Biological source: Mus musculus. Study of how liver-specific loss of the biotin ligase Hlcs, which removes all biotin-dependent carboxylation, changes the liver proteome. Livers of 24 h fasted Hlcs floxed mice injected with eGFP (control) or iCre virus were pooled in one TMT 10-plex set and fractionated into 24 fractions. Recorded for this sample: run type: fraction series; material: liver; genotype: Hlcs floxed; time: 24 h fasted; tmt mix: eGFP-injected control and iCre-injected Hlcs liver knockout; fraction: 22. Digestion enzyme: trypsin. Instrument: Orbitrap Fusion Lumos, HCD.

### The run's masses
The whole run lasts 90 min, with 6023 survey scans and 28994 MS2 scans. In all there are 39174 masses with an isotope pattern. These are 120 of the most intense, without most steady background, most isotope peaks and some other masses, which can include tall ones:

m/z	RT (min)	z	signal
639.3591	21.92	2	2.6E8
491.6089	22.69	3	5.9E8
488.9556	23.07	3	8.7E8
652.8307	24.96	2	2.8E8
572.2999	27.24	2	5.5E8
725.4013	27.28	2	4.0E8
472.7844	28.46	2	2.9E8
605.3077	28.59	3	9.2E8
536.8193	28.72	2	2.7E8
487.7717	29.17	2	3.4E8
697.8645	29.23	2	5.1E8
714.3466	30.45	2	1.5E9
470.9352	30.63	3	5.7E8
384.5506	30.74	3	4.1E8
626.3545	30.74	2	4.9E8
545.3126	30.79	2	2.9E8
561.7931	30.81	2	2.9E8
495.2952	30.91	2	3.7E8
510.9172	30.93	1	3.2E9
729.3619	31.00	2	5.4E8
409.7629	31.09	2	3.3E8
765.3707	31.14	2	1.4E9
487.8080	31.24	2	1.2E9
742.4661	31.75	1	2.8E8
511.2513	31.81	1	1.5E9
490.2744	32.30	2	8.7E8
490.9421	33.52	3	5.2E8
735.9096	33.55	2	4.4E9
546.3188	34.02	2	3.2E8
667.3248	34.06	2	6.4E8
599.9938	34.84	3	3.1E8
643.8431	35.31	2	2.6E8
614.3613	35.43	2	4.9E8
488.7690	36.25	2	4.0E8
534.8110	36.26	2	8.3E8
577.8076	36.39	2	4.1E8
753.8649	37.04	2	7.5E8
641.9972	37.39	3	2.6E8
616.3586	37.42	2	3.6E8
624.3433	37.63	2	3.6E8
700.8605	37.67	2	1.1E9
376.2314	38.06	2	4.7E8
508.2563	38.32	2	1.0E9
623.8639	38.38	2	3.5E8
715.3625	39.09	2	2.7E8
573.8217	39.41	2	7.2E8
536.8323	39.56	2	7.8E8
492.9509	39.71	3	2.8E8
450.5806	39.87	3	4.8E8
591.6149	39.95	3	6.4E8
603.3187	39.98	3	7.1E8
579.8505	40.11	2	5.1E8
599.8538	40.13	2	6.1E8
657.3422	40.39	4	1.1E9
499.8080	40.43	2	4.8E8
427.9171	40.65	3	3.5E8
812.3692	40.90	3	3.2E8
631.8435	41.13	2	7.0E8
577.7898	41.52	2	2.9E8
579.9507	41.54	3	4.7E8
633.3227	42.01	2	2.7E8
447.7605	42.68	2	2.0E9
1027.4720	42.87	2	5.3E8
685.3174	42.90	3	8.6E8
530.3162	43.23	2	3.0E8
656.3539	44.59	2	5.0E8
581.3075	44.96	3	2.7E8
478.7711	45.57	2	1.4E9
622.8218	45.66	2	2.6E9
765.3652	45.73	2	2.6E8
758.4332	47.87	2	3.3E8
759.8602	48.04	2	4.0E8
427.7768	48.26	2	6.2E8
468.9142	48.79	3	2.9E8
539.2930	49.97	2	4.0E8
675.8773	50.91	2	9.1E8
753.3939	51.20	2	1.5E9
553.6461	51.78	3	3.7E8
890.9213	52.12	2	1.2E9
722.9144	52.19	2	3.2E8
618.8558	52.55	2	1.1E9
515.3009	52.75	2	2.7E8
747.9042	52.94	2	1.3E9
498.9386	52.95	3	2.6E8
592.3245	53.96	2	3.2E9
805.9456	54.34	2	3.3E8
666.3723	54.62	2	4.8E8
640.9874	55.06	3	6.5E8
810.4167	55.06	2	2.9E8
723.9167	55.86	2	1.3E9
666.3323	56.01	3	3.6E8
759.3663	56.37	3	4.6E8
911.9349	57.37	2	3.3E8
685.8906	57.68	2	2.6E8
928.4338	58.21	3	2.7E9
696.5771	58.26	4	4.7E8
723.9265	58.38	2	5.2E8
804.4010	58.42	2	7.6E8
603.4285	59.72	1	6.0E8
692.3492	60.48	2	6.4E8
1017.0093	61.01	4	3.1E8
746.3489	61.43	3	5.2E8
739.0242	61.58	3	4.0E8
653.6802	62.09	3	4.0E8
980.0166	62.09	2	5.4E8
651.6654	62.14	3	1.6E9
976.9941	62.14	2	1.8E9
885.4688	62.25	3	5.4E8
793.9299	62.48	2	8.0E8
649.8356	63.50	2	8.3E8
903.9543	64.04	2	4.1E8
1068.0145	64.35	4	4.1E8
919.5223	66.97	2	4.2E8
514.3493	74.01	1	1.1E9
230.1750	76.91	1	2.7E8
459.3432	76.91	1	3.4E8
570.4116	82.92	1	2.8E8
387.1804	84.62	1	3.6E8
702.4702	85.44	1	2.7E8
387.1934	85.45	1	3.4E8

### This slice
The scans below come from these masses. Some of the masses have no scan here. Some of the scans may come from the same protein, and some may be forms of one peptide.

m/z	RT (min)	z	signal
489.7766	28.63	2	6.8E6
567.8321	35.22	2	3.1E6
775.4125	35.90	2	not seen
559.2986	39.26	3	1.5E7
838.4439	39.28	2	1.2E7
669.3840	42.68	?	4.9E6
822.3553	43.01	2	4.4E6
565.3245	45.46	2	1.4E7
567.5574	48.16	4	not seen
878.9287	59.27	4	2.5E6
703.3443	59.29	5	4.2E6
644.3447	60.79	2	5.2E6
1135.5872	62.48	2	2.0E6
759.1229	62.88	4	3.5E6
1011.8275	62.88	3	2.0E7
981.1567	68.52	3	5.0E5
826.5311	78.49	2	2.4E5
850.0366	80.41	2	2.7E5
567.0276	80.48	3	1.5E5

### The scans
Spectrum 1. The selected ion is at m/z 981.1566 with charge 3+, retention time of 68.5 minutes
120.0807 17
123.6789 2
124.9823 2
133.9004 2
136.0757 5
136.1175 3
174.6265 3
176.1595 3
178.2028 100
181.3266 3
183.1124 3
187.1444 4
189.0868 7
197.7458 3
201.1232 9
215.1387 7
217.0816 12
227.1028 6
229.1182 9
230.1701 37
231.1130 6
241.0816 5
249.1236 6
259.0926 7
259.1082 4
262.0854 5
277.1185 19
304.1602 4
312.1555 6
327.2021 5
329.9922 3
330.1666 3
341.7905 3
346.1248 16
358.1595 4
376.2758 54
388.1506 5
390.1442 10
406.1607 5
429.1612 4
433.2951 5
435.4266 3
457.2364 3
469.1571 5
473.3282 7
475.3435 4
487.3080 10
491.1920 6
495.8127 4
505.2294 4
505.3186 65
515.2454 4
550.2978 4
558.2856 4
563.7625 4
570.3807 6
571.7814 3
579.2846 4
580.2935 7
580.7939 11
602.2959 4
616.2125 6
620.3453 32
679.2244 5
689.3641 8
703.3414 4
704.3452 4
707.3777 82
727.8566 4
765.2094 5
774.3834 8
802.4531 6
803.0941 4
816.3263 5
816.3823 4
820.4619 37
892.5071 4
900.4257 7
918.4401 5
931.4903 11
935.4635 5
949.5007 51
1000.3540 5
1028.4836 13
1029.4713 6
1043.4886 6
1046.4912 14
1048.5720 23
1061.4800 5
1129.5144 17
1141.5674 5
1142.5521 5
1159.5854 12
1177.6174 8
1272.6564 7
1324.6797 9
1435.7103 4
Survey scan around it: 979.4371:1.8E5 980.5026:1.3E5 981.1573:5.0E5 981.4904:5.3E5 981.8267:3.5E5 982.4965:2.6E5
Identified fragments: 376.2758 is y1+ +K(tmt); 505.3186 is y2+ +E; 620.3453 is y3+ +D; 707.3777 is y4+ +S; 820.4619 is y5+ +L; 949.5007 is y6+ +E; 1048.5720 is y7+ +V; 1177.6174 is y8+ +E; 1324.6797 is y9+ +F; 327.2021 is b3+ +LVN; 602.2959 is b5+ +M(ox)Q; 703.3414 is b6+ +T; 774.3834 is b7+ +A; 918.4401 is b9+ +GS; 1046.4912 is b10+ +Q; 1159.5854 is b11+ +I; 1272.6564 is b12+ +L; 487.3080 is y2-H2O+; 689.3641 is y4-H2O+; 802.4531 is y5-H2O+; 931.4903 is y6-H2O+; 580.7939 is y8-NH3++; 1435.7103 is y10-H2O+; 900.4257 is b9-H2O+; 1028.4836 is b10-H2O+; 1029.4713 is b10-NH3+; 1141.5674 is b11-H2O+; 1142.5521 is b11-NH3+; 183.1124 is internal LS-H2O; 189.0868 is internal SE-CO; 201.1232 is internal LS; 217.0816 is internal SE; 229.1182 is internal EV; 241.0816 is internal EE-H2O; 249.1236 is internal EF-CO; 259.0926 is internal EE; 259.1082 is internal EF-H2O; 262.0854 is internal NM(ox); 277.1185 is internal EF; 312.1555 is internal LSE-H2O; 330.1666 is internal LSE; 346.1248 is internal SEE; 358.1595 is internal EVE; 388.1506 is internal EEF-H2O; 390.1442 is internal NM(ox)Q; 406.1607 is internal EEF; 491.1920 is internal NM(ox)QT; 505.2294 is internal EFEV; 120.0807 is imm F; 230.1701 is whole tag
Candidates, best first:
#1 LVNM(ox)QTAGSQILSEEFEVELSDEK(tmt) (secure, 99%)
Protein: Phosphatidylcholine translocator ABCB4 (Abcb4, P21440)

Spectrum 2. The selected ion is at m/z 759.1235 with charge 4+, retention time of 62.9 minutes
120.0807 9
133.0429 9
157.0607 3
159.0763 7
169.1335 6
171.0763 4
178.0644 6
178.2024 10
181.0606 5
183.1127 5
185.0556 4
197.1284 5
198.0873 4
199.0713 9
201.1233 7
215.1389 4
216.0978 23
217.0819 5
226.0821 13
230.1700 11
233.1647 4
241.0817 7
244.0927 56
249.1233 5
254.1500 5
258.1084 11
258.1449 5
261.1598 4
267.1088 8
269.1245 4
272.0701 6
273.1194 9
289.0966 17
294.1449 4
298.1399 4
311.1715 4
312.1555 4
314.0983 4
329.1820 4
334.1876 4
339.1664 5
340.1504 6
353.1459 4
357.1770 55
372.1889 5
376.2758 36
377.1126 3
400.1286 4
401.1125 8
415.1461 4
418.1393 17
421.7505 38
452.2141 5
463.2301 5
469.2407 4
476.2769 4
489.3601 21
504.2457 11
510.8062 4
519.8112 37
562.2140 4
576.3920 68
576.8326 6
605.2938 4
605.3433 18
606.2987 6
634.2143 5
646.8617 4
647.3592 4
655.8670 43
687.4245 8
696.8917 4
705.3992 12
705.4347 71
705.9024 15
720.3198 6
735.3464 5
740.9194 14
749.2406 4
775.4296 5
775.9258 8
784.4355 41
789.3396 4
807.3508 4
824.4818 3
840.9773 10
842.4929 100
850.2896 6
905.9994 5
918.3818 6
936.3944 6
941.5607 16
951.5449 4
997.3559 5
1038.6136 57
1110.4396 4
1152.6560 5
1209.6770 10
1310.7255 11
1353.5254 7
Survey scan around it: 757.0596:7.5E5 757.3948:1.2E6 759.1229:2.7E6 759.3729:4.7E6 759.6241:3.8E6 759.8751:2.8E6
Identified fragments: 376.2758 is y1+ +K(tmt); 489.3601 is y2+ +L; 576.3920 is y3+ +S; 705.4347 is y4+ +E; 842.4929 is y5+ +H; 421.7505 is y5++; 941.5607 is y6+ +V; 1038.6136 is y7+ +P; 519.8112 is y7++; 1152.6560 is y8+ +N; 576.8326 is y8++; 1209.6770 is y9+ +G; 605.3433 is y9++; 1310.7255 is y10+ +T; 655.8670 is y10++; 705.3992 is y11++ +V; 740.9194 is y12++ +A; 784.4355 is y13++ +S; 840.9773 is y14++ +I; 244.0927 is b2+ +NE; 357.1770 is b3+ +L; 504.2457 is b4+ +F; 605.2938 is b5+ +T; 720.3198 is b6+ +D; 807.3508 is b7+ +S; 936.3944 is b8+ +E; 1353.5254 is b11+ +C(cam)QE; 687.4245 is y4-H2O+; 824.4818 is y5-H2O+; 510.8062 is y7-H2O++; 646.8617 is y10-H2O++; 647.3592 is y10-NH3++; 696.8917 is y11-NH3++; 775.4296 is y13-H2O++; 775.9258 is y13-NH3++; 226.0821 is b2-H2O+; 339.1664 is b3-H2O+; 340.1504 is b3-NH3+; 789.3396 is b7-H2O+; 918.3818 is b8-H2O+; 216.0978 is a2+; 329.1820 is a3+; 159.0763 is internal SA; 169.1335 is internal PV-CO; 183.1127 is internal IS-H2O; 197.1284 is internal PV; 199.0713 is internal TD-H2O; 201.1233 is internal IS; 217.0819 is internal TD; 233.1647 is internal LF-CO; 249.1233 is internal FT; 258.1084 is internal QE; 258.1449 is internal SAV; 261.1598 is internal LF; 267.1088 is internal HE; 269.1245 is internal GNP; 273.1194 is internal TGN; 289.0966 is internal C(cam)Q; 311.1715 is internal NPV; 334.1876 is internal PVH; 372.1889 is internal VTGN; 377.1126 is internal SEC(cam); 400.1286 is internal EC(cam)Q-H2O; 418.1393 is internal EC(cam)Q; 463.2301 is internal PVHE; 120.0807 is imm F; 133.0429 is imm C(cam); 230.1700 is whole tag; 705.9024 is y11++ isotope
Candidates, best first:
#1 NELFTDSEC(cam)QEISAVTGNPVHESLK(tmt) (secure, 99%)
Protein: Malonyl-CoA decarboxylase, mitochondrial (Mlycd, Q99J39)

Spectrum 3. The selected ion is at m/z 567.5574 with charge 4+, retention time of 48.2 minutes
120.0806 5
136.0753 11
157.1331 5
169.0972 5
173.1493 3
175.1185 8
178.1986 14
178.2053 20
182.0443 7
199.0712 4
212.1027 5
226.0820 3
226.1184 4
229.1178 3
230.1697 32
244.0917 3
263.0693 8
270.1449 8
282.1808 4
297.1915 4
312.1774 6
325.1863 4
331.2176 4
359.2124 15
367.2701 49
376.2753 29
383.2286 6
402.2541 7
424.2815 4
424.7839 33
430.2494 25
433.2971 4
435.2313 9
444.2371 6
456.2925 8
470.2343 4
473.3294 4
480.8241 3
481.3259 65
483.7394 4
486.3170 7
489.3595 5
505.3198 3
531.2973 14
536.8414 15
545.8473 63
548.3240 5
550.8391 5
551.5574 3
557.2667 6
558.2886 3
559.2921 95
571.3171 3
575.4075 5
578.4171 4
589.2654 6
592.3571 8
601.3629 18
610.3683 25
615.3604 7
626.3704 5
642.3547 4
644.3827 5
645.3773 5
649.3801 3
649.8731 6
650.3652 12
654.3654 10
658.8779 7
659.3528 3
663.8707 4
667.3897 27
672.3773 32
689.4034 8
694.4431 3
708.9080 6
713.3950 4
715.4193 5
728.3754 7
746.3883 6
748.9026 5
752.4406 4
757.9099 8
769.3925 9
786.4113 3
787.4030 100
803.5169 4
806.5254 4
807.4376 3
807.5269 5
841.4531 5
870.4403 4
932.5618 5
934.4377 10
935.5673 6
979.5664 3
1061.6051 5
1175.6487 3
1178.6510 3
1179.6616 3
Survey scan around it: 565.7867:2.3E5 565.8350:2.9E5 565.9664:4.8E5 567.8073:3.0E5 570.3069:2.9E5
Identified fragments: 376.2753 is y1+ +K(tmt); 367.2701 is y2++ +K(tmt); 424.7839 is y3++ +D; 481.3259 is y4++ +L; 545.8473 is y5++ +E; 610.3683 is y6++ +E; 667.3897 is y7++ +N; 359.2124 is b1+ +(tmt)-E; 430.2494 is b2+ +A; 559.2921 is b3+ +E; 672.3773 is b4+ +L; 787.4030 is b5+ +D; 934.4377 is b6+ +M(ox); 536.8414 is y5-H2O++; 601.3629 is y6-H2O++; 658.8779 is y7-NH3++; 654.3654 is b4-H2O+; 769.3925 is b5-H2O+; 870.4403 is b6-CH4SO+; 331.2176 is a1+; 402.2541 is a2+; 531.2973 is a3+; 644.3827 is a4+; 551.5574 is precursor-CH4SO++++; 226.0820 is internal NE-H2O; 229.1178 is internal LD; 244.0917 is internal NE; 263.0693 is internal DM(ox); 715.4193 is internal ELDK(tmt); 230.1697 is whole tag
Candidates, best first:
#1 (tmt)-EAELDM(ox)NEELDK(tmt)K(tmt) (secure, 99%)
Protein: Platelet-activating factor acetylhydrolase IB subunit beta (Pafah1b1, P63005)

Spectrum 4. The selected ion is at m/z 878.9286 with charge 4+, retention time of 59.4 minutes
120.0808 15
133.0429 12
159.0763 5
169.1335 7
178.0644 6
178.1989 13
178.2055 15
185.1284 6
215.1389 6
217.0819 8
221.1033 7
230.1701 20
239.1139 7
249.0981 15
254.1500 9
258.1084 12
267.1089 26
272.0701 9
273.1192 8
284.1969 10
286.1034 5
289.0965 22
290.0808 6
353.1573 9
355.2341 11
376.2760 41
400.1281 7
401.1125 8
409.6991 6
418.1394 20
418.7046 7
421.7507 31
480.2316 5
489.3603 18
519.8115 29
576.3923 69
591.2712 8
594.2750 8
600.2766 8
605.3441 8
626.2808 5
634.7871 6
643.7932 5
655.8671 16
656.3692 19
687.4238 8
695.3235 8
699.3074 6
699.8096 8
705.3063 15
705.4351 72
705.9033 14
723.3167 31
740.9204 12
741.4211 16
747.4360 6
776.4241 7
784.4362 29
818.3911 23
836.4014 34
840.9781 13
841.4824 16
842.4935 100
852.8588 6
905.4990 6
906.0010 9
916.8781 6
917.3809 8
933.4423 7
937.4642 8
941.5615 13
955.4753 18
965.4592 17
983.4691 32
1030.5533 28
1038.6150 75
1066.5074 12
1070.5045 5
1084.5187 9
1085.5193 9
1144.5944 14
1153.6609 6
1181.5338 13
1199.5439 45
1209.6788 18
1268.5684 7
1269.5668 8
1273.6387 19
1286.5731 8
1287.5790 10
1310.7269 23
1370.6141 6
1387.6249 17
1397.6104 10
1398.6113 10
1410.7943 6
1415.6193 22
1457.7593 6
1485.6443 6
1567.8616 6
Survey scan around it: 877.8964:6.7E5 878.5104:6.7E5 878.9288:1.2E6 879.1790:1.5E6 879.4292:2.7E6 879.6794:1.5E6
Relative to scan 2, the neutral mass is about 479.22 Da heavier. The peaks in common include that scan's y7++, y9+, y9++, y10+, y10++, y12++, y13++ and y14++. Shifted by that mass: scan 2's b2+ to 723.3167 (b6+ here), b3+ to 836.4014 (b7+ here), b4+ to 983.4691 (b8+ here), b5+ to 1084.5187 (b9+ here), b6+ to 1199.5439 (b10+ here).
Identified fragments: 376.2760 is y1+ +K(tmt); 489.3603 is y2+ +L; 576.3923 is y3+ +S; 705.4351 is y4+ +E; 842.4935 is y5+ +H; 421.7507 is y5++; 941.5615 is y6+ +V; 1038.6150 is y7+ +P; 519.8115 is y7++; 1209.6788 is y9+ +GN; 605.3441 is y9++; 1310.7269 is y10+ +T; 655.8671 is y10++; 740.9204 is y12++ +AV; 1567.8616 is y13+ +S; 784.4362 is y13++; 840.9781 is y14++ +I; 905.4990 is y15++ +E; 267.1089 is b2+ +EH; 480.2316 is b4+ +GR; 594.2750 is b5+ +N; 723.3167 is b6+ +E; 836.4014 is b7+ +L; 418.7046 is b7++; 983.4691 is b8+ +F; 1084.5187 is b9+ +T; 1199.5439 is b10+ +D; 600.2766 is b10++; 1286.5731 is b11+ +S; 643.7932 is b11++; 1415.6193 is b12+ +E; 916.8781 is b15++ +C(cam)QE; 687.4238 is y4-H2O+; 249.0981 is b2-H2O+; 705.3063 is b6-H2O+; 353.1573 is b6-H2O++; 818.3911 is b7-H2O+; 409.6991 is b7-H2O++; 965.4592 is b8-H2O+; 1066.5074 is b9-H2O+; 1181.5338 is b10-H2O+; 591.2712 is b10-H2O++; 1268.5684 is b11-H2O+; 634.7871 is b11-H2O++; 1397.6104 is b12-H2O+; 699.3074 is b12-H2O++; 239.1139 is a2+; 695.3235 is a6+; 955.4753 is a8+; 1387.6249 is a12+; 159.0763 is internal SA; 217.0819 is internal TD; 258.1084 is internal QE; 272.0701 is internal EC(cam)-H2O; 273.1192 is internal TGN; 289.0965 is internal C(cam)Q; 290.0808 is internal EC(cam); 400.1281 is internal EC(cam)Q-H2O; 418.1394 is internal EC(cam)Q; 120.0808 is imm F; 133.0429 is imm C(cam); 230.1701 is whole tag; 656.3692 is y10++ isotope; 699.8096 is b12-H2O++ isotope; 741.4211 is y12++ isotope; 841.4824 is y14++ isotope; 906.0010 is y15++ isotope; 917.3809 is b15++ isotope; 1085.5193 is b9+ isotope; 1269.5668 is b11-H2O+ isotope; 1287.5790 is b11+ isotope; 1398.6113 is b12-H2O+ isotope
Candidates, best first:
#1 EHGRNELFTDSEC(cam)QEISAVTGNPVHESLK(tmt) (secure, 99%)
Protein: Malonyl-CoA decarboxylase, mitochondrial (Mlycd, Q99J39)

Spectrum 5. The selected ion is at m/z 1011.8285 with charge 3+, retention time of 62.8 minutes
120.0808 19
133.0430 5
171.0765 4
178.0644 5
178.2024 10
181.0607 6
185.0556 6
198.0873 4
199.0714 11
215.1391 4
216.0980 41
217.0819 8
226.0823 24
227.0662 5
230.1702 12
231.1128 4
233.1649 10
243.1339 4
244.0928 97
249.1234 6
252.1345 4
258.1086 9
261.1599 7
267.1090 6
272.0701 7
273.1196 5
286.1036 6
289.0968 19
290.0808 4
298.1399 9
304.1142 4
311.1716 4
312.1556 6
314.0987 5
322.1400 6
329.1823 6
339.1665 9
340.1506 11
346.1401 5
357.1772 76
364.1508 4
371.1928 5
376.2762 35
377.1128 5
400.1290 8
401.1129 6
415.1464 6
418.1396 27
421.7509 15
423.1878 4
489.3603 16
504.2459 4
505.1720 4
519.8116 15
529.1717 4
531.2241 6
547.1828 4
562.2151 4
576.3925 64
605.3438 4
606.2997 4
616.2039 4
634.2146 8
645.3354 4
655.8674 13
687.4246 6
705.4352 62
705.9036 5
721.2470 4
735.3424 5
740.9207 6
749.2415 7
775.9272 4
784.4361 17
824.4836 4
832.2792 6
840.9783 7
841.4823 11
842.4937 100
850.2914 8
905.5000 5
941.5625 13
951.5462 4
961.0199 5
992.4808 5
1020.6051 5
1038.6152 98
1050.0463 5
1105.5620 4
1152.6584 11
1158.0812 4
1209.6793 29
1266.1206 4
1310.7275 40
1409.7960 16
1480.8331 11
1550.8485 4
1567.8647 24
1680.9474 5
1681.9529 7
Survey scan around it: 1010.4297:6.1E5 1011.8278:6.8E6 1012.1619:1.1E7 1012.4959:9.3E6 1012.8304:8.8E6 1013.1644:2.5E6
The same neutral mass as scan 2, in a different charge state and at about the same time. Shared peaks include scan 2's y8+, y9+, y9++, y10+, y10++, y12++, y13++ and y14++.
Identified fragments: 376.2762 is y1+ +K(tmt); 489.3603 is y2+ +L; 576.3925 is y3+ +S; 705.4352 is y4+ +E; 842.4937 is y5+ +H; 421.7509 is y5++; 941.5625 is y6+ +V; 1038.6152 is y7+ +P; 519.8116 is y7++; 1152.6584 is y8+ +N; 1209.6793 is y9+ +G; 605.3438 is y9++; 1310.7275 is y10+ +T; 655.8674 is y10++; 1409.7960 is y11+ +V; 1480.8331 is y12+ +A; 740.9207 is y12++; 1567.8647 is y13+ +S; 784.4361 is y13++; 1680.9474 is y14+ +I; 840.9783 is y14++; 905.5000 is y15++ +E; 244.0928 is b2+ +NE; 357.1772 is b3+ +L; 504.2459 is b4+ +F; 687.4246 is y4-H2O+; 824.4836 is y5-H2O+; 1020.6051 is y7-H2O+; 1550.8485 is y13-NH3+; 775.9272 is y13-NH3++; 961.0199 is y16-NH3++; 1105.5620 is y18-NH3++; 226.0823 is b2-H2O+; 227.0662 is b2-NH3+; 339.1665 is b3-H2O+; 340.1506 is b3-NH3+; 216.0980 is a2+; 329.1823 is a3+; 199.0714 is internal TD-H2O; 215.1391 is internal EL-CO; 217.0819 is internal TD; 231.1128 is internal FT-H2O; 233.1649 is internal LF-CO; 243.1339 is internal EL; 249.1234 is internal FT; 258.1086 is internal QE; 261.1599 is internal LF; 267.1090 is internal HE; 272.0701 is internal EC(cam)-H2O; 273.1196 is internal TGN; 286.1036 is internal TDS-H2O; 289.0968 is internal C(cam)Q; 290.0808 is internal EC(cam); 304.1142 is internal TDS; 311.1716 is internal NPV; 346.1401 is internal FTD-H2O; 364.1508 is internal FTD; 371.1928 is internal QEI; 377.1128 is internal SEC(cam); 400.1290 is internal EC(cam)Q-H2O; 418.1396 is internal EC(cam)Q; 505.1720 is internal SEC(cam)Q; 531.2241 is internal C(cam)QEI; 547.1828 is internal EC(cam)QE; 120.0808 is imm F; 133.0430 is imm C(cam); 230.1702 is whole tag; 841.4823 is y14++ isotope; 1681.9529 is y14+ isotope
Candidates, best first:
#1 NELFTDSEC(cam)QEISAVTGNPVHESLK(tmt) (secure, 99%)
Protein: Malonyl-CoA decarboxylase, mitochondrial (Mlycd, Q99J39)

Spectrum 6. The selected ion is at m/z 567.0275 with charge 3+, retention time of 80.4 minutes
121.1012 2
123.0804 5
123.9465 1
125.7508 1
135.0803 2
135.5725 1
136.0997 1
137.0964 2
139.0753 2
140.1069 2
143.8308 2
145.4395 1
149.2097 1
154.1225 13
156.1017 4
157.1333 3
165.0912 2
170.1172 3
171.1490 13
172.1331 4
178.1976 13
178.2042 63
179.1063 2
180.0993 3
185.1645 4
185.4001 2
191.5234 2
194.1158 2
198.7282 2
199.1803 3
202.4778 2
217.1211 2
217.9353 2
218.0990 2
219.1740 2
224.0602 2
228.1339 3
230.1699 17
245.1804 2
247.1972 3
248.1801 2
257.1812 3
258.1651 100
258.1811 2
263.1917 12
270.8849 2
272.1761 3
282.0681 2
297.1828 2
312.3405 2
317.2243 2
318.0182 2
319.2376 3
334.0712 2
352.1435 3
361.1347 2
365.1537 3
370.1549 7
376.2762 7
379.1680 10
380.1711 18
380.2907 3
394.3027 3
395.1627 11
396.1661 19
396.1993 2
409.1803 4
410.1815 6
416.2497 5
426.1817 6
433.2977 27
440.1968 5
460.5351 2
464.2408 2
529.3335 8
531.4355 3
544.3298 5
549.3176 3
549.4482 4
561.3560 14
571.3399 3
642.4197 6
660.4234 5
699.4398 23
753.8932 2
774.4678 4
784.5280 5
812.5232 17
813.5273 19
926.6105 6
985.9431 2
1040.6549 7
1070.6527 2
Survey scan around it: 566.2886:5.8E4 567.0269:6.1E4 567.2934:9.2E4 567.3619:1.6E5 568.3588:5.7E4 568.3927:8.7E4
Identified fragments: 376.2762 is y1+ +K(tmt); 433.2977 is y2+ +G; 561.3560 is y3+ +Q; 660.4234 is y4+ +V; 774.4678 is y5+ +N; 416.2497 is b1+ +(tmt)-W; 529.3335 is b2+ +L; 642.4197 is b3+ +L; 699.4398 is b4+ +G; 812.5232 is b5+ +L; 544.3298 is y3-NH3+; 784.5280 is a5+; 230.1699 is whole tag
Candidates, best first:
#1 (tmt)-WLLGLLNVQGK(tmt) (secure, 99%)
Protein: Malonyl-CoA decarboxylase, mitochondrial (Mlycd, Q99J39)

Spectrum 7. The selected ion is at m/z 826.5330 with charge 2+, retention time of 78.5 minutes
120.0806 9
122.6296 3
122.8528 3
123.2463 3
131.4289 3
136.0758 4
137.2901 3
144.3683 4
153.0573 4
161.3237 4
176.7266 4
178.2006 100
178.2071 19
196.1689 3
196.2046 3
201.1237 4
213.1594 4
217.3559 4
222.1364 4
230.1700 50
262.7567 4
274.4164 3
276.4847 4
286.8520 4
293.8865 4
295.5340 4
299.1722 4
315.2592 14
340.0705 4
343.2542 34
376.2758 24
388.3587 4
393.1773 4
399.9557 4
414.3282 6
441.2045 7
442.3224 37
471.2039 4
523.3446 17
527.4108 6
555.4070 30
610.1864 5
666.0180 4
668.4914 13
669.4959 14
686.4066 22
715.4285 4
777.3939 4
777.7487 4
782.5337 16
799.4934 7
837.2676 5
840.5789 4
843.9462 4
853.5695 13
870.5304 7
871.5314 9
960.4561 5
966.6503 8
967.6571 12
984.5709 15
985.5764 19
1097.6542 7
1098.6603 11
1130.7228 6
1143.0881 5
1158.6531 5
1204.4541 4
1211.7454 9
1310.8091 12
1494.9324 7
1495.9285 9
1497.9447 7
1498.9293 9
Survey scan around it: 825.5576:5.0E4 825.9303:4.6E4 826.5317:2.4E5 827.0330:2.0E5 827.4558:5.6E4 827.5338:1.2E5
Identified fragments: 376.2758 is y1+ +K(tmt); 523.3446 is y2+ +F; 686.4066 is y3+ +Y; 799.4934 is y4+ +L; 870.5304 is y5+ +A; 984.5709 is y6+ +N; 1097.6542 is y7+ +I; 343.2542 is b1+ +(tmt)-L; 442.3224 is b2+ +V; 555.4070 is b3+ +L; 668.4914 is b4+ +I; 782.5337 is b5+ +N; 853.5695 is b6+ +A; 966.6503 is b7+ +L; 315.2592 is a1+; 414.3282 is a2+; 527.4108 is a3+; 299.1722 is internal INA; 120.0806 is imm F; 136.0758 is imm Y; 230.1700 is whole tag
Candidates, best first:
#1 (tmt)-LVLINALYFK(tmt) (secure, 99%)
Protein: Leukocyte elastase inhibitor (Serpinb9, O08797)

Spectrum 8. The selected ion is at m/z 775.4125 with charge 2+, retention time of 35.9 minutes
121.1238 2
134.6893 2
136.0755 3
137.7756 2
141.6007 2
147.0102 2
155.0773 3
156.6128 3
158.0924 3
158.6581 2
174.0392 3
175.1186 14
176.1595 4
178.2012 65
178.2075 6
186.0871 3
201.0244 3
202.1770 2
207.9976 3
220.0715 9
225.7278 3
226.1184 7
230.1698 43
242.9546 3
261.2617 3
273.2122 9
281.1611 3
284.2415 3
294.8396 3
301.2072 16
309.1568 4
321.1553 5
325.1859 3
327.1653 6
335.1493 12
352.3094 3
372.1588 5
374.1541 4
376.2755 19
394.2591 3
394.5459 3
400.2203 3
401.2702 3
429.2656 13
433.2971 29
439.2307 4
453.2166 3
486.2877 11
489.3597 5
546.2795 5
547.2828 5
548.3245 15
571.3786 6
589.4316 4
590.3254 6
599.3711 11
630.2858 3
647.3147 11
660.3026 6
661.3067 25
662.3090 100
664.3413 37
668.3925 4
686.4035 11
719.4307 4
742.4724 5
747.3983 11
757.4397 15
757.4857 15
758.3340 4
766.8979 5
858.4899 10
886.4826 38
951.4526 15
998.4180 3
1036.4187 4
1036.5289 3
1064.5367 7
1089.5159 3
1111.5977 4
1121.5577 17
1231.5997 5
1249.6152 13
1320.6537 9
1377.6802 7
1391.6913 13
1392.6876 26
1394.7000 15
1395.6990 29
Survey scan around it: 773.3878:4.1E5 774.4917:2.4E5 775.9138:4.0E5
Identified fragments: 175.1186 is y1+ +R; 439.2307 is y3+ +TY; 664.3413 is y5+ +PQ; 951.4526 is y8+ +SAE; 1064.5367 is y9+ +I; 1121.5577 is y10+ +G; 1249.6152 is y11+ +Q; 301.2072 is b1+ +(tmt)-A; 429.2656 is b2+ +Q; 486.2877 is b3+ +G; 599.3711 is b4+ +I; 686.4035 is b5+ +S; 757.4397 is b6+ +A; 886.4826 is b7+ +E; 1111.5977 is b9+ +PQ; 158.0924 is y1-NH3+; 321.1553 is y2-NH3+; 647.3147 is y5-NH3+; 1231.5997 is y11-H2O+; 668.3925 is b5-H2O+; 273.2122 is a1+; 401.2702 is a2+; 571.3786 is a4+; 858.4899 is a7+; 766.8979 is precursor-NH3++; 309.1568 is internal PQT-H2O; 327.1653 is internal PQT; 136.0755 is imm Y; 230.1698 is whole tag
Candidates, best first:
#1 (tmt)-AQGISAEPQTYR (secure, 99%)
Protein: cGMP-dependent protein kinase 1 (Prkg1, P0C605)

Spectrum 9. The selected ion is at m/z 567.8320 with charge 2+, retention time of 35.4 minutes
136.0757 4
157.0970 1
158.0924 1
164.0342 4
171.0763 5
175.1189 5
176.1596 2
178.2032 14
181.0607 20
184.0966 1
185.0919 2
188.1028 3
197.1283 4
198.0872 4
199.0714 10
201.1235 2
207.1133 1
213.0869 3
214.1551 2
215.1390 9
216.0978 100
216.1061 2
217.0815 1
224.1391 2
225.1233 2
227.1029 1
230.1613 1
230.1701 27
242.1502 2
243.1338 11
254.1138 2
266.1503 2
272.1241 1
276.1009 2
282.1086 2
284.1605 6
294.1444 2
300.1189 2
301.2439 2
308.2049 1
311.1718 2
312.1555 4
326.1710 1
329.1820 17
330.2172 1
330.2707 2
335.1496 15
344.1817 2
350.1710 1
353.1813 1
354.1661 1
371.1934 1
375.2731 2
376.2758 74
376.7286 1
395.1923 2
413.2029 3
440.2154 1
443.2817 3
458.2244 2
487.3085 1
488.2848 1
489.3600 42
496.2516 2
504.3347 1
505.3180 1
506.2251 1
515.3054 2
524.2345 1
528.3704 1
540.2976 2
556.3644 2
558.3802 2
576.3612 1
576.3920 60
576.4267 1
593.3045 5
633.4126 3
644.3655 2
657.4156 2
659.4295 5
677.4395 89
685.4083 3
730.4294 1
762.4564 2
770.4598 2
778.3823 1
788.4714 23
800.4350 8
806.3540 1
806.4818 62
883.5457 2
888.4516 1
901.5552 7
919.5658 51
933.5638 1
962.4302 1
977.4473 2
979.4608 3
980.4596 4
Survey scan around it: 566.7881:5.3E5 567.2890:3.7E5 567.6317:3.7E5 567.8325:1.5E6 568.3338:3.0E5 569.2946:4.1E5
Identified fragments: 376.2758 is y1+ +K(tmt); 489.3600 is y2+ +L; 576.3920 is y3+ +S; 677.4395 is y4+ +T; 806.4818 is y5+ +E; 919.5658 is y6+ +L; 216.0978 is b2+ +SQ; 329.1820 is b3+ +L; 458.2244 is b4+ +E; 558.3802 is y3-H2O+; 659.4295 is y4-H2O+; 330.2172 is y4-H2O++; 788.4714 is y5-H2O+; 901.5552 is y6-H2O+; 515.3054 is y7-H2O++; 198.0872 is b2-H2O+; 199.0714 is b2-NH3+; 311.1718 is b3-H2O+; 312.1555 is b3-NH3+; 440.2154 is b4-H2O+; 188.1028 is a2+; 201.1235 is internal SL; 214.1551 is internal QL-CO; 215.1390 is internal LE-CO; 225.1233 is internal LE-H2O; 242.1502 is internal QL; 243.1338 is internal LE; 326.1710 is internal LET-H2O; 344.1817 is internal LET; 353.1813 is internal QLE-H2O; 371.1934 is internal QLE; 230.1701 is whole tag
Candidates, best first:
#1 SQLETSLK(tmt) (secure, 99%)
Protein: Aflatoxin B1 aldehyde reductase member 2 (Akr7a2, Q8CG76)

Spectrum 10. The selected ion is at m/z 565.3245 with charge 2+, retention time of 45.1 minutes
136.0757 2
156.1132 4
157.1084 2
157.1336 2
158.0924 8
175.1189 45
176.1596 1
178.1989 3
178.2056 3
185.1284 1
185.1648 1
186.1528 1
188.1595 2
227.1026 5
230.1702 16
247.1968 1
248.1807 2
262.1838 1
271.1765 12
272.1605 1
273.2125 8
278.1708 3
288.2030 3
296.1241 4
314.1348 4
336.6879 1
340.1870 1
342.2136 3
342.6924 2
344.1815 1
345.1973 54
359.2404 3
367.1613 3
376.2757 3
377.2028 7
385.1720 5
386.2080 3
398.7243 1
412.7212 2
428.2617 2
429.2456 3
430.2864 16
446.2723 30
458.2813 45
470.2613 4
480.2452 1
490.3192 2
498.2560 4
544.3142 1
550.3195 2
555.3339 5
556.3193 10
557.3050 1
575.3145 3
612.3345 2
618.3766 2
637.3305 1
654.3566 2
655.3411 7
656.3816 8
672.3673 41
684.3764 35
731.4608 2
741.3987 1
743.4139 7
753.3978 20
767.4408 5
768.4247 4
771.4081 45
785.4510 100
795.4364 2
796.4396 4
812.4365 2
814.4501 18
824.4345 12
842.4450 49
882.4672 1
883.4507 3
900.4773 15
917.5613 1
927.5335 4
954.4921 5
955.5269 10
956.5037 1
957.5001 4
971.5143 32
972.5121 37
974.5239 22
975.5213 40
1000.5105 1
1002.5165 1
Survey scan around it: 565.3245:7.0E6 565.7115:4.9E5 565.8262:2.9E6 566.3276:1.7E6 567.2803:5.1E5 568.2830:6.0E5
Identified fragments: 175.1189 is y1+ +R; 288.2030 is y2+ +L; 359.2404 is y3+ +A; 446.2723 is y4+ +S; 575.3145 is y5+ +E; 672.3673 is y6+ +P; 336.6879 is y6++; 785.4510 is y7+ +L; 345.1973 is b1+ +(tmt)-D; 458.2813 is b2+ +L; 555.3339 is b3+ +P; 684.3764 is b4+ +E; 771.4081 is b5+ +S; 842.4450 is b6+ +A; 955.5269 is b7+ +L; 157.1084 is y1-H2O+; 158.0924 is y1-NH3+; 271.1765 is y2-NH3+; 342.2136 is y3-NH3+; 428.2617 is y4-H2O+; 429.2456 is y4-NH3+; 557.3050 is y5-H2O+; 654.3566 is y6-H2O+; 655.3411 is y6-NH3+; 767.4408 is y7-H2O+; 768.4247 is y7-NH3+; 753.3978 is b5-H2O+; 824.4345 is b6-H2O+; 430.2864 is a2+; 656.3816 is a4+; 743.4139 is a5+; 814.4501 is a6+; 927.5335 is a7+; 556.3193 is precursor-H2O++; 157.1336 is internal AL-CO; 185.1284 is internal AL; 227.1026 is internal PE; 272.1605 is internal SAL; 296.1241 is internal PES-H2O; 314.1348 is internal PES; 340.1870 is internal LPE; 385.1720 is internal PESA; 498.2560 is internal PESAL; 230.1702 is whole tag
Candidates, best first:
#1 (tmt)-DLPESALR (secure, 99%)
Protein: Bifunctional purine biosynthesis protein ATIC (Atic, Q9CWJ9)

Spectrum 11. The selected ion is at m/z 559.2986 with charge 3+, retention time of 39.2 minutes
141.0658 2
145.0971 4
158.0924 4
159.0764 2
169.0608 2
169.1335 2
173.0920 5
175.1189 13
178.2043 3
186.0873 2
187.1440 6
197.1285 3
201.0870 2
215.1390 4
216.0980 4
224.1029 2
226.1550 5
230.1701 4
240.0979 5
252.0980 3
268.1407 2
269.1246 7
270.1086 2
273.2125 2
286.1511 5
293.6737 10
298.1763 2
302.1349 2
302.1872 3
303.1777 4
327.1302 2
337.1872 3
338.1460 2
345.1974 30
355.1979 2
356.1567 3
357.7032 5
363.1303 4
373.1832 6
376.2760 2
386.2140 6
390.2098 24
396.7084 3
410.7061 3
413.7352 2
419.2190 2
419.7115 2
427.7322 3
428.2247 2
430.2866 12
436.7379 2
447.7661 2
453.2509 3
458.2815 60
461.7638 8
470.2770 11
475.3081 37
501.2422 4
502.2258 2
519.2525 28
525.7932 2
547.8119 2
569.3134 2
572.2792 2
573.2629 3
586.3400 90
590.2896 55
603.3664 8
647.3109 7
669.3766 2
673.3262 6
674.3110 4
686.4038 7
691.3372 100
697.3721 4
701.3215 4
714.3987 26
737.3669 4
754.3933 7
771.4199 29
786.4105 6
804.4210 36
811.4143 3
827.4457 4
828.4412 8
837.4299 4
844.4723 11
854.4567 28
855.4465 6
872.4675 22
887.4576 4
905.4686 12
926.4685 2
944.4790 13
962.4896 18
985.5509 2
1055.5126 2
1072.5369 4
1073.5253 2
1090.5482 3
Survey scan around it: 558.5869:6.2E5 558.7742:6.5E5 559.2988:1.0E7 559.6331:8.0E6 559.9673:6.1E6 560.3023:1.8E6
Identified fragments: 175.1189 is y1+ +R; 303.1777 is y2+ +Q; 390.2098 is y3+ +S; 519.2525 is y4+ +E; 590.2896 is y5+ +A; 691.3372 is y6+ +T; 804.4210 is y7+ +L; 905.4686 is y8+ +T; 962.4896 is y9+ +G; 1090.5482 is y10+ +Q; 345.1974 is b1+ +(tmt)-D; 458.2815 is b2+ +L; 586.3400 is b3+ +Q; 714.3987 is b4+ +Q; 771.4199 is b5+ +G; 872.4675 is b6+ +T; 985.5509 is b7+ +L; 158.0924 is y1-NH3+; 286.1511 is y2-NH3+; 373.1832 is y3-NH3+; 501.2422 is y4-H2O+; 502.2258 is y4-NH3+; 572.2792 is y5-H2O+; 573.2629 is y5-NH3+; 673.3262 is y6-H2O+; 674.3110 is y6-NH3+; 786.4105 is y7-H2O+; 887.4576 is y8-H2O+; 944.4790 is y9-H2O+; 1072.5369 is y10-H2O+; 1073.5253 is y10-NH3+; 569.3134 is b3-NH3+; 697.3721 is b4-NH3+; 754.3933 is b5-NH3+; 854.4567 is b6-H2O+; 855.4465 is b6-NH3+; 430.2866 is a2+; 686.4038 is a4+; 844.4723 is a6+; 141.0658 is internal GT-H2O; 145.0971 is internal TA-CO; 159.0764 is internal GT; 173.0920 is internal TA; 186.0873 is internal QG; 187.1440 is internal TL-CO; 197.1285 is internal TL-H2O; 201.0870 is internal AE; 215.1390 is internal TL; 216.0980 is internal SQ; 302.1349 is internal TAE; 230.1701 is whole tag
Candidates, best first:
#1 (tmt)-DLQQGTLTAESQR (secure, 99%)
Protein: 2-oxo-4-hydroxy-4-carboxy-5-ureidoimidazoline decarboxylase (Urad, Q283N4)

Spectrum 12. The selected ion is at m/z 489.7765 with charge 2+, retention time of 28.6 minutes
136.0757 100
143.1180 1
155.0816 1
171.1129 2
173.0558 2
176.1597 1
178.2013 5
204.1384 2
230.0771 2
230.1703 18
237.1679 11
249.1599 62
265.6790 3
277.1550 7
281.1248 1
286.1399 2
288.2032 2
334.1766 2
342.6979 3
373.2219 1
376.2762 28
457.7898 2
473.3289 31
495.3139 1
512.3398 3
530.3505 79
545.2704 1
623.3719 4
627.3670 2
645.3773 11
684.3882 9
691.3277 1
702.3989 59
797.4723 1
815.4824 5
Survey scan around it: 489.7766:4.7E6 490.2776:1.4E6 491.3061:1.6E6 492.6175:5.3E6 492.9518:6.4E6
Identified fragments: 376.2762 is y1+ +K(tmt); 473.3289 is y2+ +P; 530.3505 is y3+ +G; 645.3773 is y4+ +D; 702.3989 is y5+ +G; 815.4824 is y6+ +L; 277.1550 is b2+ +YL; 334.1766 is b3+ +G; 512.3398 is y3-H2O+; 627.3670 is y4-H2O+; 684.3882 is y5-H2O+; 342.6979 is y5-H2O++; 797.4723 is y6-H2O+; 249.1599 is a2+; 143.1180 is internal LG-CO; 155.0816 is internal GP; 171.1129 is internal LG; 173.0558 is internal GD; 230.0771 is internal GDG; 286.1399 is internal LGD; 136.0757 is imm Y; 230.1703 is whole tag
Candidates, best first:
#1 YLGDGPK(tmt) (secure, 99%)
Protein: 26S proteasome regulatory subunit 4 (Psmc1, P62192)

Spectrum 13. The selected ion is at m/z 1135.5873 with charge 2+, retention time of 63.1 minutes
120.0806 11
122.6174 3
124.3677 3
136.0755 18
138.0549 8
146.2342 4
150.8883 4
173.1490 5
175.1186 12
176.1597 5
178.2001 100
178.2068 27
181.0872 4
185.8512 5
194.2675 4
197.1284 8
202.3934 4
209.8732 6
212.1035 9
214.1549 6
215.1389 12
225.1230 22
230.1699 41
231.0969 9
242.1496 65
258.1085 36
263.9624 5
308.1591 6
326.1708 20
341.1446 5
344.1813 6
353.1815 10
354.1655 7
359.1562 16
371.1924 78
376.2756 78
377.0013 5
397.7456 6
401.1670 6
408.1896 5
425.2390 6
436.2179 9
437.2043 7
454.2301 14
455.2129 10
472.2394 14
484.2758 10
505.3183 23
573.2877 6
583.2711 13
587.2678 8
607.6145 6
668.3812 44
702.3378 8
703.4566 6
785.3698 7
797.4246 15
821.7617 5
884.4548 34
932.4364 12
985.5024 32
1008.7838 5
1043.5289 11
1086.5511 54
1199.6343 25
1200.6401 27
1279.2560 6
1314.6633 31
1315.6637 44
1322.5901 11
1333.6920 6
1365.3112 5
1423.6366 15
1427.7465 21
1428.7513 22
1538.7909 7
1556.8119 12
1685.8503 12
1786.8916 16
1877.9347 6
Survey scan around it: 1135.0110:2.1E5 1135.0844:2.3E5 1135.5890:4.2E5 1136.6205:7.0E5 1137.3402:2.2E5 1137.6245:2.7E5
Identified fragments: none
Candidates, best first: no confident match

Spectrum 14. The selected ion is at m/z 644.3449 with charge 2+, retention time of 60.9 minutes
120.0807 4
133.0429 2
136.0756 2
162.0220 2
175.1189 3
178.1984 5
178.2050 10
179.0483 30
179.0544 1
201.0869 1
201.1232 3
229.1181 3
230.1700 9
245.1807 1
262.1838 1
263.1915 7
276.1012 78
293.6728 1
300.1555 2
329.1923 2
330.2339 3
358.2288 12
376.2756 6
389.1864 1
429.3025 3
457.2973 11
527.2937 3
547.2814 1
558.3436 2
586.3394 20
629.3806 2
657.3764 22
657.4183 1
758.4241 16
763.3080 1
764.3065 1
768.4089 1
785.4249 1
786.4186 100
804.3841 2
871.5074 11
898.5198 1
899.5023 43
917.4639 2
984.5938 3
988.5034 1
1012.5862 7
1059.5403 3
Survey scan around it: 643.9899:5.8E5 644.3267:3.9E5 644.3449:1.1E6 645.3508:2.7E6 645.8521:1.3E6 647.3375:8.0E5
Identified fragments: 179.0483 is y1+ +C(cam); 276.1012 is y2+ +P; 389.1864 is y3+ +L; 358.2288 is b1+ +(tmt)-Q; 457.2973 is b2+ +V; 586.3394 is b3+ +E; 657.3764 is b4+ +A; 786.4186 is b5+ +E; 899.5023 is b6+ +L; 1012.5862 is b7+ +L; 768.4089 is b5-H2O+; 330.2339 is a1+; 429.3025 is a2+; 558.3436 is a3+; 629.3806 is a4+; 758.4241 is a5+; 871.5074 is a6+; 984.5938 is a7+; 201.0869 is internal EA; 201.1232 is internal VE-CO; 229.1181 is internal VE; 300.1555 is internal VEA; 133.0429 is imm C(cam); 230.1700 is whole tag
Candidates, best first:
#1 (tmt)-QVEAELLPC(cam) (secure, 99%)
Protein: Aflatoxin B1 aldehyde reductase member 2 (Akr7a2, Q8CG76)

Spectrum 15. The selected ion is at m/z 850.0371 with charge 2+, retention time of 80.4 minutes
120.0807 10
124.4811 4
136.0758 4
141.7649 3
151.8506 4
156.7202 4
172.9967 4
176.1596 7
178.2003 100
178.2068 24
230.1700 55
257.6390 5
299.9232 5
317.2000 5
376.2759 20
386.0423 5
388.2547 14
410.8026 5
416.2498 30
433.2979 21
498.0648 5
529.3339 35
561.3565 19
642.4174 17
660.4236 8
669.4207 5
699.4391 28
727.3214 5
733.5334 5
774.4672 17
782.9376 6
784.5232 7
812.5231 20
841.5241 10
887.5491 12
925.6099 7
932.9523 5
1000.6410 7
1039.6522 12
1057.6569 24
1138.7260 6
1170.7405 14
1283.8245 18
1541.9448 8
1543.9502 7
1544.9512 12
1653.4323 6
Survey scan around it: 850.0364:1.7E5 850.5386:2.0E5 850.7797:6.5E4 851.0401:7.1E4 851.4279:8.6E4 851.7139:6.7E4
Same neutral mass as scan 6, in a different charge state and at about the same time. Recurring here: scan 6's b3+, b4+, b5+, y1+, y2+, y3+, y4+ and y5+.
Identified fragments: 376.2759 is y1+ +K(tmt); 433.2979 is y2+ +G; 561.3565 is y3+ +Q; 660.4236 is y4+ +V; 774.4672 is y5+ +N; 887.5491 is y6+ +L; 1000.6410 is y7+ +L; 1057.6569 is y8+ +G; 1170.7405 is y9+ +L; 1283.8245 is y10+ +L; 416.2498 is b1+ +(tmt)-W; 529.3339 is b2+ +L; 642.4174 is b3+ +L; 699.4391 is b4+ +G; 812.5231 is b5+ +L; 925.6099 is b6+ +L; 1039.6522 is b7+ +N; 1138.7260 is b8+ +V; 388.2547 is a1+; 784.5232 is a5+; 841.5241 is precursor-NH3++; 230.1700 is whole tag
Candidates, best first:
#1 (tmt)-WLLGLLNVQGK(tmt) (secure, 99%)
Protein: Malonyl-CoA decarboxylase, mitochondrial (Mlycd, Q99J39)

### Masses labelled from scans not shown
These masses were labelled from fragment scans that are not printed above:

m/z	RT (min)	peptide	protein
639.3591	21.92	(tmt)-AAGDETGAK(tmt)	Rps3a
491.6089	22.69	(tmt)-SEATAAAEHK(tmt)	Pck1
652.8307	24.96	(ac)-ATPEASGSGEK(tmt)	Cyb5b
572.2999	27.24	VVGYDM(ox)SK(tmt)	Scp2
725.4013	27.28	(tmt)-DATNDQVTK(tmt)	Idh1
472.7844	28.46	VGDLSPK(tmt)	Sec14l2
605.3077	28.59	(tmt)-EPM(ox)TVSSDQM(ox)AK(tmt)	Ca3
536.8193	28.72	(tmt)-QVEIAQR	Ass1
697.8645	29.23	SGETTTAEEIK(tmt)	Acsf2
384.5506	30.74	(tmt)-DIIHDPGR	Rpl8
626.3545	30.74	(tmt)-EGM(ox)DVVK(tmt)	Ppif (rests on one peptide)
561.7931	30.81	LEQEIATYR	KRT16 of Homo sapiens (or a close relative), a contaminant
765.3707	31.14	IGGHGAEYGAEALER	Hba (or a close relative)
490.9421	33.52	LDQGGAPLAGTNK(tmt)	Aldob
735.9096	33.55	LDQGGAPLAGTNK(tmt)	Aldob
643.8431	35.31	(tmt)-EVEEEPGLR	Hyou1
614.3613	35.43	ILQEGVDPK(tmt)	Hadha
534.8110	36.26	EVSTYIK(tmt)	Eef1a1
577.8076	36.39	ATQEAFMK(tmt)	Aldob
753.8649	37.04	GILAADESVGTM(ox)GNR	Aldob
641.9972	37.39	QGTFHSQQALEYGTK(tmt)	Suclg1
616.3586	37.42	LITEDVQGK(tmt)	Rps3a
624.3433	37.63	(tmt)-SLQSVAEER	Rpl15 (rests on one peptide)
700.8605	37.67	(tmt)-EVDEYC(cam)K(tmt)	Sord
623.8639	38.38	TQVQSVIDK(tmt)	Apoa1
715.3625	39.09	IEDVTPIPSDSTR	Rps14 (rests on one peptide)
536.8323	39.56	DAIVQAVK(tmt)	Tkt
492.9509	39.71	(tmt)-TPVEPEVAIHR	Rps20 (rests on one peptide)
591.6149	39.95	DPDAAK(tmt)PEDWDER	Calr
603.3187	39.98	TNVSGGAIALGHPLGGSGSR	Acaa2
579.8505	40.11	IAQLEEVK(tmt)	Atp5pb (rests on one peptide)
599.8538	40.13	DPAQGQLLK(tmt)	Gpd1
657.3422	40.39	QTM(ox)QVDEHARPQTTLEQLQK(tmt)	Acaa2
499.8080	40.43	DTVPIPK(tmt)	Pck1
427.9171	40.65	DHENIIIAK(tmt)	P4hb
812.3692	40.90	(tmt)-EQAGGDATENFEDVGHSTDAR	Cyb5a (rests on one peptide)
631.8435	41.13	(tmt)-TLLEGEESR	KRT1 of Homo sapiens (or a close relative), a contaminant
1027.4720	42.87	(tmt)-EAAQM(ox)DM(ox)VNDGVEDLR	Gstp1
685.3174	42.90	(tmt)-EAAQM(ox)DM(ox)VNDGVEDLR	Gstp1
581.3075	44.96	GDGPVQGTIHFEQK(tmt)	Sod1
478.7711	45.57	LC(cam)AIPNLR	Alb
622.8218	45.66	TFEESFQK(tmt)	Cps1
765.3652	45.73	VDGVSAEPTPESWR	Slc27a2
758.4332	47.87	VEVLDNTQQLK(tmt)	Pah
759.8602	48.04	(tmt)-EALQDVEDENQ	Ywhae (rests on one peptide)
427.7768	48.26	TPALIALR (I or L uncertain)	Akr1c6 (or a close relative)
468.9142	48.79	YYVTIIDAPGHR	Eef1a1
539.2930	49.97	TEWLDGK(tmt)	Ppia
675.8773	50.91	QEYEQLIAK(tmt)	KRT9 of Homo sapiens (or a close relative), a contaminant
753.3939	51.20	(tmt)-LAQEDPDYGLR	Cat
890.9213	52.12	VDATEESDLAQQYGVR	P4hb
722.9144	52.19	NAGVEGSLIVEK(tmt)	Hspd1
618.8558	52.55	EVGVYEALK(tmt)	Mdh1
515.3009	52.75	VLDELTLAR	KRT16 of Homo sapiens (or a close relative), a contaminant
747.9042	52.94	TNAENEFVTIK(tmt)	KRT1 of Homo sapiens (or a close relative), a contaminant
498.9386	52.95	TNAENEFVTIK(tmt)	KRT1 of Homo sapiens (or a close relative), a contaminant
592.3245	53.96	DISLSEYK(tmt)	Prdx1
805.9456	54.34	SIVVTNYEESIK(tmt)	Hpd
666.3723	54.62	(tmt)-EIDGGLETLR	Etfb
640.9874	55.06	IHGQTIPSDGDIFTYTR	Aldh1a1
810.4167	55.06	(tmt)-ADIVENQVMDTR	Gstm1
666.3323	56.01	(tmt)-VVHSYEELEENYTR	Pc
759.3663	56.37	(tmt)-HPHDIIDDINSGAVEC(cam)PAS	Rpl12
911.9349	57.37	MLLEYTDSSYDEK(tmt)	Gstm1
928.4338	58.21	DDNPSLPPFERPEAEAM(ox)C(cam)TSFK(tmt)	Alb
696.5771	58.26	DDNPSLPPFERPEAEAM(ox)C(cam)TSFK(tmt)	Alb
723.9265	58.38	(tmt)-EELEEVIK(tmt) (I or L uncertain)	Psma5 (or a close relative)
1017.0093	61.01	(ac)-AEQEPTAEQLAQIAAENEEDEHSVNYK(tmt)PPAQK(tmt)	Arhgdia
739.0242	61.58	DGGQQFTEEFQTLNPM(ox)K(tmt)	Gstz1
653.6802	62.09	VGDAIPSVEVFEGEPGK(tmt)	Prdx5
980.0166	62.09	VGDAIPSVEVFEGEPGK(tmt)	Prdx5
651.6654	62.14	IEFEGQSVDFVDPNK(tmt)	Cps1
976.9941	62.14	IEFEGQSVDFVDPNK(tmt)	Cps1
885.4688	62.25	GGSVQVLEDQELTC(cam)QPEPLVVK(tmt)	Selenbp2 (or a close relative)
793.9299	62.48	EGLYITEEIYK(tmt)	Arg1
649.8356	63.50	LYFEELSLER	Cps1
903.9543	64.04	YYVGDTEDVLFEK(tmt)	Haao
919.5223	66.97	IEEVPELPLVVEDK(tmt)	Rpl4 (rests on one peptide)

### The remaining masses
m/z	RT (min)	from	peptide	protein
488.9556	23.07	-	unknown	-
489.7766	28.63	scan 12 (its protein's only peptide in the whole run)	YLGDGPK(tmt)	Psmc1 (rests on one peptide)
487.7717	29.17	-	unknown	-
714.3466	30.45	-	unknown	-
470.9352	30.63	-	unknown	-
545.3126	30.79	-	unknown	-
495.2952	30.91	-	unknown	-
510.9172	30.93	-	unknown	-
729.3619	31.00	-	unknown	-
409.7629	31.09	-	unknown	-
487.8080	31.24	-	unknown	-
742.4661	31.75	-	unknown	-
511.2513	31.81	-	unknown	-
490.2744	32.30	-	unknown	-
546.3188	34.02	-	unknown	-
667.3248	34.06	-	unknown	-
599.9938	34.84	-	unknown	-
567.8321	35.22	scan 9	SQLETSLK(tmt)	Akr7a2
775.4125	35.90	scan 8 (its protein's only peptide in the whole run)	(tmt)-AQGISAEPQTYR	Prkg1 (rests on one peptide)
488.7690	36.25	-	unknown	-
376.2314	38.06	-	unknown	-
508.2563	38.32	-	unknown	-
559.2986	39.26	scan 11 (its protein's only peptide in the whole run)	(tmt)-DLQQGTLTAESQR	Urad (rests on one peptide)
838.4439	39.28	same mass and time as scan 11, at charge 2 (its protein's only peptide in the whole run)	(tmt)-DLQQGTLTAESQR	Urad (rests on one peptide)
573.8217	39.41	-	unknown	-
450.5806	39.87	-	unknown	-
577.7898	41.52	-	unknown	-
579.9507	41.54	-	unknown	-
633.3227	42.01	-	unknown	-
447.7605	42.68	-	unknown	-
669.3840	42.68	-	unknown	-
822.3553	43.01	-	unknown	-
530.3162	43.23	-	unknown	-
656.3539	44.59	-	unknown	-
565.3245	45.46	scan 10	(tmt)-DLPESALR	Atic
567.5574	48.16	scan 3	(tmt)-EAELDM(ox)NEELDK(tmt)K(tmt)	Pafah1b1
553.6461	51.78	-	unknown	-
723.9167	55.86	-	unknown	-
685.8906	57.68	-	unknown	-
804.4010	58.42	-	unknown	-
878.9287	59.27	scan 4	EHGRNELFTDSEC(cam)QEISAVTGNPVHESLK(tmt)	Mlycd
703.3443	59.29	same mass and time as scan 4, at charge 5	EHGRNELFTDSEC(cam)QEISAVTGNPVHESLK(tmt)	Mlycd
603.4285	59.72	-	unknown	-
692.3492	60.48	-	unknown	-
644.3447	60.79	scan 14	(tmt)-QVEAELLPC(cam)	Akr7a2
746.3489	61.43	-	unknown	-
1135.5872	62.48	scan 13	unknown	-
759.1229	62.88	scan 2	NELFTDSEC(cam)QEISAVTGNPVHESLK(tmt)	Mlycd
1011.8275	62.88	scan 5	NELFTDSEC(cam)QEISAVTGNPVHESLK(tmt)	Mlycd
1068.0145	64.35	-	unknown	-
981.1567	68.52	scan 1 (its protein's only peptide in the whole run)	LVNM(ox)QTAGSQILSEEFEVELSDEK(tmt)	Abcb4 (rests on one peptide)
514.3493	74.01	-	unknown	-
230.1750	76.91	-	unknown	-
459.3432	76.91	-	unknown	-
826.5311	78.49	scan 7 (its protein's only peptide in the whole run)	(tmt)-LVLINALYFK(tmt)	Serpinb9 (rests on one peptide)
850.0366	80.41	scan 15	(tmt)-WLLGLLNVQGK(tmt)	Mlycd
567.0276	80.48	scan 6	(tmt)-WLLGLLNVQGK(tmt)	Mlycd
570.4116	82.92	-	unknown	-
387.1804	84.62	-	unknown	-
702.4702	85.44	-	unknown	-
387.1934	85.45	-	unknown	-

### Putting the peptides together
- Scans 2, 4, 5, 6 and 15: 3 peptides of Malonyl-CoA decarboxylase, mitochondrial (Mlycd, Q99J39). These scans cover residues 336-375 of its 492 residues.
- Scans 9 and 14: 2 peptides of Aflatoxin B1 aldehyde reductase member 2 (Akr7a2, Q8CG76). These scans cover residues 129-136 and 214-222 of its 367 residues.